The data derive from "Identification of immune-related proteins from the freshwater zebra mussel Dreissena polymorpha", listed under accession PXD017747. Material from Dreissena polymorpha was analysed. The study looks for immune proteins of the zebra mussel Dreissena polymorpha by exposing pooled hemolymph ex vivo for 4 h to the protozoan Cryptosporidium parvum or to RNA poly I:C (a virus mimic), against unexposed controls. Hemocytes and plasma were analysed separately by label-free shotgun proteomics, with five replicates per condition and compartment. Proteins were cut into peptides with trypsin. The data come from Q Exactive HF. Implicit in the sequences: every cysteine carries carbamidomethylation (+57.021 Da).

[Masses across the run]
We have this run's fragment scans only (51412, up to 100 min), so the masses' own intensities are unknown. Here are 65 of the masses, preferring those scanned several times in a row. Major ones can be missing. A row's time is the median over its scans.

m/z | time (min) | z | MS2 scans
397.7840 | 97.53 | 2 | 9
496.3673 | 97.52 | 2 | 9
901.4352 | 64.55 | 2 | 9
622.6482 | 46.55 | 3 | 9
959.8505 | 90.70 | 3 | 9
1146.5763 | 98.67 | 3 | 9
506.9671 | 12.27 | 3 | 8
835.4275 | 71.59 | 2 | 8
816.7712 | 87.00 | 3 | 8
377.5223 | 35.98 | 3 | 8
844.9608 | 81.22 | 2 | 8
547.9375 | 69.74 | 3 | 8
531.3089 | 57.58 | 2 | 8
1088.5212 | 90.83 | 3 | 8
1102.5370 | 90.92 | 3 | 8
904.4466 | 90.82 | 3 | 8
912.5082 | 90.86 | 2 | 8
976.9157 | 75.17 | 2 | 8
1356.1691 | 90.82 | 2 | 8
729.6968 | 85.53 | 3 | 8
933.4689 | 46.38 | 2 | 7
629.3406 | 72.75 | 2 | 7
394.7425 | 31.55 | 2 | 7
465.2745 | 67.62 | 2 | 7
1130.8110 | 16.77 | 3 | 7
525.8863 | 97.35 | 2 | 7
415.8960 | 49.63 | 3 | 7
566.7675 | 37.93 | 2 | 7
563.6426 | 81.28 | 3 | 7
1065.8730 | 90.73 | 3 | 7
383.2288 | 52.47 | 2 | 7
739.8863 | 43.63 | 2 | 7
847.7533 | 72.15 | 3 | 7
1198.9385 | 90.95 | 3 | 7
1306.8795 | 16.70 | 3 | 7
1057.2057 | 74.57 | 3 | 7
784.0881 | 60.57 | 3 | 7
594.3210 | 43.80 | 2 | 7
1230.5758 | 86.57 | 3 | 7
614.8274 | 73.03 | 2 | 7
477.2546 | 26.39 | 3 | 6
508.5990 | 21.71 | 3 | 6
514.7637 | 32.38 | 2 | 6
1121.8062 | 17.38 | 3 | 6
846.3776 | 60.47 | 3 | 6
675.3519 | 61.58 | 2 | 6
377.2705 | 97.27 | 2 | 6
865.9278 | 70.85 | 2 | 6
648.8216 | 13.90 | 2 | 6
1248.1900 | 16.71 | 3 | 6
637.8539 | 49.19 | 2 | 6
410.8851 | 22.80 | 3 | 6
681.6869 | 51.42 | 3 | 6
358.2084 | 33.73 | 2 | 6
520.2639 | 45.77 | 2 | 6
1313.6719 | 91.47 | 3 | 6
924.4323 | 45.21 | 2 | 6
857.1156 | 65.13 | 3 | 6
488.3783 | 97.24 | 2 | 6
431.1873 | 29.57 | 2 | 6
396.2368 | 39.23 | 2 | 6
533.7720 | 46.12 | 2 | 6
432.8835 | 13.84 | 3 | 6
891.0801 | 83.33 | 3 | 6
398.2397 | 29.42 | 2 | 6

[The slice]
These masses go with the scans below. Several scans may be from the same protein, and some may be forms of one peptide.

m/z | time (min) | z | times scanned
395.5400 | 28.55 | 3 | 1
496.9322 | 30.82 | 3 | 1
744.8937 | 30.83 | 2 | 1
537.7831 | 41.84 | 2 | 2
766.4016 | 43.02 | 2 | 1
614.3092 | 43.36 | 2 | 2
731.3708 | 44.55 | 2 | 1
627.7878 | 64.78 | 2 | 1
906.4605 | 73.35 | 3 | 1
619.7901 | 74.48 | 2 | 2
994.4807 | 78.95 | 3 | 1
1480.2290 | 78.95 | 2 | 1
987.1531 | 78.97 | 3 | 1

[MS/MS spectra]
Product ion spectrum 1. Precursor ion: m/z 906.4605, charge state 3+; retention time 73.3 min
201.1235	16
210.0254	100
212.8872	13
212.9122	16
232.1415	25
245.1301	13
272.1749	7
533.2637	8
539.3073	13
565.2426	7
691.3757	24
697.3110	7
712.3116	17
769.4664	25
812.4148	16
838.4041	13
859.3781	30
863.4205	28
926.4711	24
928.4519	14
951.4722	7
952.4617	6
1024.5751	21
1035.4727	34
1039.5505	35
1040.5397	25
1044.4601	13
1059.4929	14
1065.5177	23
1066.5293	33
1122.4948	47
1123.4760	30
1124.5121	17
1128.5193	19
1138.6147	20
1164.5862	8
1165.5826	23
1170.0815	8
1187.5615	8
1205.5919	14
Possible identities:
1. FGTANLTDRNN[Deamidated]GMAIVLNCIHAVGR with an M+2 precursor (toss-up)
2. FGTAN[Deamidated]LTDRNNGMAIVLNCIHAVGR with an M+2 precursor (long shot)
3. FGTANLTDRN[Deamidated]NGMAIVLNCIHAVGR with an M+2 precursor (long shot)
Identified fragments for the first candidate: y2 at 232.1415 | y5 at 539.3073 | y7 at 812.4148 | y8 at 926.4711 | y9 at 1039.5505 | y10 at 1138.6147 | y21^2 at 1170.0815 | y22^2 at 1205.5919 | b13^2 at 697.3110 | b18^2 at 952.4617 | b11-H2O at 1187.5615

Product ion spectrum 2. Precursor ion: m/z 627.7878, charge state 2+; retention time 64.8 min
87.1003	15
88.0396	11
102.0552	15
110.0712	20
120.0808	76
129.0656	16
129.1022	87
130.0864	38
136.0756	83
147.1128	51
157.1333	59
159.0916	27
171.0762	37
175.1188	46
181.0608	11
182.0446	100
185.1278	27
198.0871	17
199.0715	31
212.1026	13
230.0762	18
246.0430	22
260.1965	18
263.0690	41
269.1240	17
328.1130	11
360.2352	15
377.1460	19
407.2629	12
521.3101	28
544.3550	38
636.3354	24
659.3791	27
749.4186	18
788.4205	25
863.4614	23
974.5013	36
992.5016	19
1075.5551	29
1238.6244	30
Possible identities:
1. DM[Oxidation]ENIDNFLK (near certain)
Identified fragments: y1 at 147.1128 | y2 at 260.1965 | y3 at 407.2629 | y4 at 521.3101 | y5 at 636.3354 | y6 at 749.4186 | y7 at 863.4614 | y8 at 992.5016 | b2 at 263.0690 | y1-H2O at 129.1022 | y1-NH3 at 130.0864 | y8-H2O at 974.5013 | b2-CH4SO at 199.0715 | b3-CH4SO at 328.1130 | a1 at 88.0396 | int(DNF) at 377.1460 | immonium E at 102.0552 | immonium F at 120.0808

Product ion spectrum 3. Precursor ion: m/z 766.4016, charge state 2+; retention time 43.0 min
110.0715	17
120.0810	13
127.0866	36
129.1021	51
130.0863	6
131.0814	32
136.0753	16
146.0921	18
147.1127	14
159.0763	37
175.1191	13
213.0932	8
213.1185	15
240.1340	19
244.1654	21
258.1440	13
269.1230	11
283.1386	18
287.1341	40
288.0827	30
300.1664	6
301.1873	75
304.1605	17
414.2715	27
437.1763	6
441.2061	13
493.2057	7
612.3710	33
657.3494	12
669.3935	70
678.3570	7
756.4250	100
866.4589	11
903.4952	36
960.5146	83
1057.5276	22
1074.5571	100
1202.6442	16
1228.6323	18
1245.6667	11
Possible identities:
1. SAQK[Carbamyl]NGFSGPTLGPK (very likely)
Identified fragments: y1 at 147.1127 | y2 at 244.1654 | y3 at 301.1873 | y4 at 414.2715 | y6 at 612.3710 | y7 at 669.3935 | y8 at 756.4250 | y9 at 903.4952 | y10 at 960.5146 | y11 at 1074.5571 | y12 at 1245.6667 | b2 at 159.0763 | b3 at 287.1341 | y1-H2O at 129.1021 | y1-NH3 at 130.0863 | y11-NH3 at 1057.5276 | y12-NH3 at 1228.6323 | y13-H2O^2 at 678.3570 | b3-H2O at 269.1230 | b4-NH3 at 441.2061 | a2 at 131.0814 | int(QK[Carbamyl]) at 300.1664 | immonium F at 120.0810

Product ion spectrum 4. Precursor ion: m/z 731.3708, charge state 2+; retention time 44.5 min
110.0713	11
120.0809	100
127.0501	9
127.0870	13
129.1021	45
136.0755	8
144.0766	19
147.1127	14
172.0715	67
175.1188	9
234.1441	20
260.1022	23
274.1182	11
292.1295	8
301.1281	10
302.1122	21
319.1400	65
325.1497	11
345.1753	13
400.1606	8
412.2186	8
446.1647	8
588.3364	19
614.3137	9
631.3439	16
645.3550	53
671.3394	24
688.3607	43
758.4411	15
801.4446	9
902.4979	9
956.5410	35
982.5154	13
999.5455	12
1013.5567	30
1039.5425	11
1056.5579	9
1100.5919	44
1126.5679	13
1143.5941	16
Possible identities:
1. NGFSGPTLGPK[Carbamyl]ESK (very likely)
Identified fragments: y1 at 147.1127 | y2 at 234.1441 | y5 at 631.3439 | y6 at 688.3607 | y7 at 801.4446 | y8 at 902.4979 | y9 at 999.5455 | y10 at 1056.5579 | y11 at 1143.5941 | b2 at 172.0715 | b3 at 319.1400 | y1-H2O at 129.1021 | y3-H2O at 345.1753 | y5-NH3 at 614.3137 | y6-NH3 at 671.3394 | y9-NH3 at 982.5154 | y10-NH3 at 1039.5425 | y11-NH3 at 1126.5679 | b3-H2O at 301.1281 | b3-NH3 at 302.1122 | b5-NH3 at 446.1647 | a2 at 144.0766 | int(GFS-H2O) at 274.1182 | int(GFS) at 292.1295 | immonium F at 120.0809

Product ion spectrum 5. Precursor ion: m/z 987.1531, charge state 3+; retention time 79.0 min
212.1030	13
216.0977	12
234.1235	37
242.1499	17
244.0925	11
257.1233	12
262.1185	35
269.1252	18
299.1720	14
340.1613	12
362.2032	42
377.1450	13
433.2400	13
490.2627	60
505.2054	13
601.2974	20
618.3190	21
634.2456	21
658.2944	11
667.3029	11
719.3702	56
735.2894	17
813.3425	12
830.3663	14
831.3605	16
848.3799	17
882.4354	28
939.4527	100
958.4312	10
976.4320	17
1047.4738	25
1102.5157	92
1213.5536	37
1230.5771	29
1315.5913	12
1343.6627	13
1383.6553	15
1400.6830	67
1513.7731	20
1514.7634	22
Possible identities:
1. NFDQETLQAGQTLIGLQYGYTQGASQK (near certain)
Identified fragments: y3 at 362.2032 | y4 at 433.2400 | y5 at 490.2627 | y6 at 618.3190 | y7 at 719.3702 | y8 at 882.4354 | y9 at 939.4527 | y10 at 1102.5157 | y11 at 1230.5771 | y12 at 1343.6627 | y13 at 1400.6830 | y14 at 1513.7731 | b2 at 262.1185 | b3 at 377.1450 | b4 at 505.2054 | b5 at 634.2456 | b6 at 735.2894 | b7 at 848.3799 | b8 at 976.4320 | b9 at 1047.4738 | y6-NH3 at 601.2974 | y11-NH3 at 1213.5536 | y13-NH3 at 1383.6553 | b7-H2O at 830.3663 | b7-NH3 at 831.3605 | b8-H2O at 958.4312 | b12-H2O at 1315.5913 | a2 at 234.1235 | int(SQ) at 216.0977 | int(LQ) at 242.1499 | int(DQ) at 244.0925 | int(QAG) at 257.1233 | int(GLQ) at 299.1720 | y14 M+1 at 1514.7634

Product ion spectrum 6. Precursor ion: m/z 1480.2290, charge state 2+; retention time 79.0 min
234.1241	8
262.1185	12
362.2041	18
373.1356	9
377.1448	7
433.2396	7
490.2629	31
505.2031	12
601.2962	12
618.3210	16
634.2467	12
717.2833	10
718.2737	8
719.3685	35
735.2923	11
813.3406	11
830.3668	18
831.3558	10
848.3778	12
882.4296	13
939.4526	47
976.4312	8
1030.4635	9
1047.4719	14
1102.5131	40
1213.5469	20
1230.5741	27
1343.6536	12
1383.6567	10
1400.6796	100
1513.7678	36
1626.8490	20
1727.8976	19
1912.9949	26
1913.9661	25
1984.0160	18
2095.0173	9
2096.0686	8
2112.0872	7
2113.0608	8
Same neutral mass as scan 5, at another charge and at about the same time. The peaks in common include that scan's y7, y8, y9, y10, y11, y12, y13 and y14.
Possible identities:
1. NFDQETLQAGQTLIGLQYGYTQGASQK (near certain)
Identified fragments: y3 at 362.2041 | y4 at 433.2396 | y5 at 490.2629 | y6 at 618.3210 | y7 at 719.3685 | y8 at 882.4296 | y9 at 939.4526 | y10 at 1102.5131 | y11 at 1230.5741 | y12 at 1343.6536 | y13 at 1400.6796 | y14 at 1513.7678 | y15 at 1626.8490 | y16 at 1727.8976 | y19 at 1984.0160 | y20 at 2112.0872 | b2 at 262.1185 | b3 at 377.1448 | b4 at 505.2031 | b5 at 634.2467 | b6 at 735.2923 | b7 at 848.3778 | b8 at 976.4312 | b9 at 1047.4719 | y6-NH3 at 601.2962 | y11-NH3 at 1213.5469 | y13-NH3 at 1383.6567 | b6-H2O at 717.2833 | b6-NH3 at 718.2737 | b7-H2O at 830.3668 | b7-NH3 at 831.3558 | a2 at 234.1241 | int(DQE) at 373.1356

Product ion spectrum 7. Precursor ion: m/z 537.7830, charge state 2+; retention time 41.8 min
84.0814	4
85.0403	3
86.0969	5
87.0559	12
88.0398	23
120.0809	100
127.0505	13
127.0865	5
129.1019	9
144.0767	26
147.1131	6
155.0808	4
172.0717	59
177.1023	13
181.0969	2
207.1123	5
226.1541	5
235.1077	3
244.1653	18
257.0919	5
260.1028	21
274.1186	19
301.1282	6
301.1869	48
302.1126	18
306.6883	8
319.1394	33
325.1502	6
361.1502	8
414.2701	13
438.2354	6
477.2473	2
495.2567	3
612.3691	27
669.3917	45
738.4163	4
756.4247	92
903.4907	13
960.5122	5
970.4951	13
Compared with scan 4, this peptide measures about 387.18 Da lighter. The peaks in common include scan 4's b2, b3 and y1. Moved by the same mass: scan 4's y5 to 244.1653 (y2 here), y6 to 301.1869 (y3 here), y7 to 414.2701 (y4 here), y9 to 612.3691 (y6 here), y10 to 669.3917 (y7 here).
Possible identities:
1. NGFSGPTLGPK (near certain)
Identified fragments: y1 at 147.1131 | y2 at 244.1653 | y3 at 301.1869 | y4 at 414.2701 | y6 at 612.3691 | y6^2 at 306.6883 | y7 at 669.3917 | y8 at 756.4247 | y9 at 903.4907 | y10 at 960.5122 | b2 at 172.0717 | b3 at 319.1394 | y1-H2O at 129.1019 | y2-H2O at 226.1541 | y8-H2O at 738.4163 | b3-H2O at 301.1282 | b3-NH3 at 302.1126 | a1 at 87.0559 | a2 at 144.0767 | int(GP-CO) at 127.0865 | int(GP) at 155.0808 | int(FS-CO) at 207.1123 | int(FS) at 235.1077 | immonium K-NH3 at 84.0814 | immonium L/I at 86.0969 | immonium F at 120.0809

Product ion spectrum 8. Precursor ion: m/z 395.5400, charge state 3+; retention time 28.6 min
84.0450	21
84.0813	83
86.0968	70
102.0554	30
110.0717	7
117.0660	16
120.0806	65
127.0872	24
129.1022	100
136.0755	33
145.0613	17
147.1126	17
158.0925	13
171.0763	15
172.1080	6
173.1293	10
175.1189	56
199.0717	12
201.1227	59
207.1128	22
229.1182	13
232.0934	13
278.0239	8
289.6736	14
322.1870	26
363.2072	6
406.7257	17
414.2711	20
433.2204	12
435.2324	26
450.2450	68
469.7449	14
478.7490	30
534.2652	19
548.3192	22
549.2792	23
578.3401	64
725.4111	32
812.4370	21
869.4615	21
Possible identities:
1. VESGSFKQFR (near certain)
Identified fragments: y1 at 175.1189 | y2 at 322.1870 | y3 at 450.2450 | y4 at 578.3401 | y4^2 at 289.6736 | y5 at 725.4111 | y5^2 at 363.2072 | y6 at 812.4370 | y6^2 at 406.7257 | y7 at 869.4615 | y7^2 at 435.2324 | y8^2 at 478.7490 | b2 at 229.1182 | y1-NH3 at 158.0925 | y3-NH3 at 433.2204 | y8-H2O^2 at 469.7449 | y9-H2O^2 at 534.2652 | a2 at 201.1227 | int(SG-CO) at 117.0660 | int(SG) at 145.0613 | int(SGS) at 232.0934 | immonium E-H2O at 84.0450 | immonium K-NH3 at 84.0813 | immonium E at 102.0554 | immonium F at 120.0806

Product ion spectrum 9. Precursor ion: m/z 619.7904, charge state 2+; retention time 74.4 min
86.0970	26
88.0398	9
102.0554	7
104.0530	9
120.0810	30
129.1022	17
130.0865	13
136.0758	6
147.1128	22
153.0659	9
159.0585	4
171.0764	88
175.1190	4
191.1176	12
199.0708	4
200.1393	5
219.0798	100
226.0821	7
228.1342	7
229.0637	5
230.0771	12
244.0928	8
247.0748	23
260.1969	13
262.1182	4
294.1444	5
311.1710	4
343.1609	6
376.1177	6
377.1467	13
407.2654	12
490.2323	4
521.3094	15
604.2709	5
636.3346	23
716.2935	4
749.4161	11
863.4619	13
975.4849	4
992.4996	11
Against scan 2, the neutral mass is about 15.99 Da lighter. The peaks in common include scan 2's y1, y2, y3, y4, y5, y6, y7 and y8. Moved by the same mass: scan 2's b2 to 247.0748.
Possible identities:
1. DMENIDNFLK (near certain)
Identified fragments: y1 at 147.1128 | y2 at 260.1969 | y3 at 407.2654 | y4 at 521.3094 | y5 at 636.3346 | y6 at 749.4161 | y7 at 863.4619 | y8 at 992.4996 | b2 at 247.0748 | b3 at 376.1177 | y1-H2O at 129.1022 | y1-NH3 at 130.0865 | y8-NH3 at 975.4849 | b2-H2O at 229.0637 | a1 at 88.0398 | a2 at 219.0798 | int(NI-CO) at 200.1393 | int(EN-H2O) at 226.0821 | int(NI) at 228.1342 | int(DN) at 230.0771 | int(EN) at 244.0928 | int(NF) at 262.1182 | int(NID) at 343.1609 | int(DNF) at 377.1467 | int(IDNF) at 490.2323 | immonium L/I at 86.0970 | immonium E at 102.0554 | immonium M at 104.0530 | immonium F at 120.0810

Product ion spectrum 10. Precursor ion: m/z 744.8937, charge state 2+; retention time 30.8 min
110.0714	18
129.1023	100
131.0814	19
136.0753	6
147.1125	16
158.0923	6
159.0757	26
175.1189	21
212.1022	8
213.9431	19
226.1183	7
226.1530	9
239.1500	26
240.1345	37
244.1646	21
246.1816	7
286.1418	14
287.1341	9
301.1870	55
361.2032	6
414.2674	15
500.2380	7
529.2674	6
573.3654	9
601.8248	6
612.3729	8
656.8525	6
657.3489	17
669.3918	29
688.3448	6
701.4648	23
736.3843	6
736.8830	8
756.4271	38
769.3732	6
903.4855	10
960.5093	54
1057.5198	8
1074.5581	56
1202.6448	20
Relative to scan 3, this peptide measures about 43.02 Da lighter. Shared peaks include scan 3's y3, y4, y6, y7, y8, y9, y10 and y11. Shifted by that mass: scan 3's y12 to 1202.6448.
Possible identities:
1. SAQKNGFSGPTLGPK (near certain)
Identified fragments: y1 at 147.1125 | y2 at 244.1646 | y3 at 301.1870 | y4 at 414.2674 | y6 at 612.3729 | y7 at 669.3918 | y8 at 756.4271 | y9 at 903.4855 | y10 at 960.5093 | y11 at 1074.5581 | y12 at 1202.6448 | y12^2 at 601.8248 | b2 at 159.0757 | b3 at 287.1341 | b5 at 529.2674 | y1-H2O at 129.1023 | y2-H2O at 226.1530 | y13-H2O^2 at 656.8525 | y13-NH3^2 at 657.3489 | b11-H2O at 1057.5198 | a2 at 131.0814 | precursor-NH3^2 at 736.3843 | precursor-NH3^2 M+1 at 736.8830

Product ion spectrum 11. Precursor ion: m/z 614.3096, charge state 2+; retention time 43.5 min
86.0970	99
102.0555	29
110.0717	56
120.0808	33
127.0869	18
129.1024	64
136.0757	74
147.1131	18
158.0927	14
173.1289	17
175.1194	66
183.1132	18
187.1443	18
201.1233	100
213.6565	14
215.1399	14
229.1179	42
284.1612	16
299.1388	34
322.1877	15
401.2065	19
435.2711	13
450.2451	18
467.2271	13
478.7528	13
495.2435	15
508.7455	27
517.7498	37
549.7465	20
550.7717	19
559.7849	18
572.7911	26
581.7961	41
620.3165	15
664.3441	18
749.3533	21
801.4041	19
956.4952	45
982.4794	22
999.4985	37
Possible identities:
1. VESGSFK[Carbamyl]QFR (long shot)
Identified fragments: y1 at 175.1194 | y2 at 322.1877 | y3 at 450.2451 | y8 at 999.4985 | b2 at 229.1179 | y1-NH3 at 158.0927 | y8-NH3 at 982.4794 | a2 at 201.1233 | immonium E at 102.0555 | immonium F at 120.0808

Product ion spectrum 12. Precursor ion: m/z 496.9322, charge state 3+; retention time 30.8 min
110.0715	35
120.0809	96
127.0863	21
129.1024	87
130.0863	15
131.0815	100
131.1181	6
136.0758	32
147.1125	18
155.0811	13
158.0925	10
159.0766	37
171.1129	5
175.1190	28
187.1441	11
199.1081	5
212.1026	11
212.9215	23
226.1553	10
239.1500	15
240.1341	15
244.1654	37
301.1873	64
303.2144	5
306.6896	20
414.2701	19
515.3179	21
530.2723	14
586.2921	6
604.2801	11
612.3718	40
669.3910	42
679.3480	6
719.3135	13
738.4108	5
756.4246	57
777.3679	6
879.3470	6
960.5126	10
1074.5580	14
The same neutral mass as scan 10, in a different charge state and at about the same time. Recurring here: scan 10's y2, y3, y4, y6, y7, y8, y10 and y11.
Possible identities:
1. SAQKNGFSGPTLGPK (near certain)
Identified fragments: y1 at 147.1125 | y2 at 244.1654 | y3 at 301.1873 | y4 at 414.2701 | y5 at 515.3179 | y6 at 612.3718 | y6^2 at 306.6896 | y7 at 669.3910 | y8 at 756.4246 | y10 at 960.5126 | y11 at 1074.5580 | b2 at 159.0766 | b6 at 586.2921 | y1-H2O at 129.1024 | y1-NH3 at 130.0863 | y2-H2O at 226.1553 | y8-H2O at 738.4108 | a2 at 131.0815 | int(GP-CO) at 127.0863 | int(GP) at 155.0811 | int(LG) at 171.1129 | int(PT) at 199.1081 | immonium F at 120.0809

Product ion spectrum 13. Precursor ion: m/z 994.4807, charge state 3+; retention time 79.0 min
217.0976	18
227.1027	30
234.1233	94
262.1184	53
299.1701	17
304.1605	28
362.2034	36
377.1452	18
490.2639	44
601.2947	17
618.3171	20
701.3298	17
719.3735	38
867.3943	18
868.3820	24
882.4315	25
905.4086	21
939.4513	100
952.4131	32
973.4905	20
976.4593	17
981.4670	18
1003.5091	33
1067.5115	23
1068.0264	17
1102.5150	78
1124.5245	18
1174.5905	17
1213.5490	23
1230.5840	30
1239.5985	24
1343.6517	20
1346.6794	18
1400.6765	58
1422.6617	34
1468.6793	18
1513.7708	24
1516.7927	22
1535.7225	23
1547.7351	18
Possible identities: unassigned

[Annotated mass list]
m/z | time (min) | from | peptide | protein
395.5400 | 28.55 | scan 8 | VESGSFKQFR | Transgelin (A0A9D4H5V8)
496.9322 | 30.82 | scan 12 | SAQKNGFSGPTLGPK | Transgelin (A0A9D4H5V8)
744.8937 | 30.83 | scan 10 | SAQKNGFSGPTLGPK | Transgelin (A0A9D4H5V8)
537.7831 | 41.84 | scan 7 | NGFSGPTLGPK | Transgelin (A0A9D4H5V8)
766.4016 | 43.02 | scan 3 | SAQK[Carbamyl]NGFSGPTLGPK | Transgelin (A0A9D4H5V8)
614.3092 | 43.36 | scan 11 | VESGSFK[Carbamyl]QFR (only a guess) | Transgelin (A0A9D4H5V8), if the peptide is right
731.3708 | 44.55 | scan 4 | NGFSGPTLGPK[Carbamyl]ESK | Transgelin (A0A9D4H5V8)
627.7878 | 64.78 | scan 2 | DM[Oxidation]ENIDNFLK | Transgelin (A0A9D4H5V8)
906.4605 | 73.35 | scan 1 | FGTANLTDRNN[Deamidated]GMAIVLNCIHAVGR with an M+2 precursor (uncertain) | Transgelin (A0A9D4H5V8)
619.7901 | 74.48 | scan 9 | DMENIDNFLK | Transgelin (A0A9D4H5V8)
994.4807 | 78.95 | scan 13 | not assigned | -
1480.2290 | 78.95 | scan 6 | NFDQETLQAGQTLIGLQYGYTQGASQK | Transgelin (A0A9D4H5V8)
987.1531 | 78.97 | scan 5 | NFDQETLQAGQTLIGLQYGYTQGASQK | Transgelin (A0A9D4H5V8)

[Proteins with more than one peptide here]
- Scans 1, 2, 3, 4, 5, 6, 7, 8, 9, 10 and 12: 7 peptides of Transgelin (DPMN_103316, A0A9D4H5V8). These scans cover residues 85-104, 117-159 and 164-190 of its 202 residues. Scan 11 may belong here too.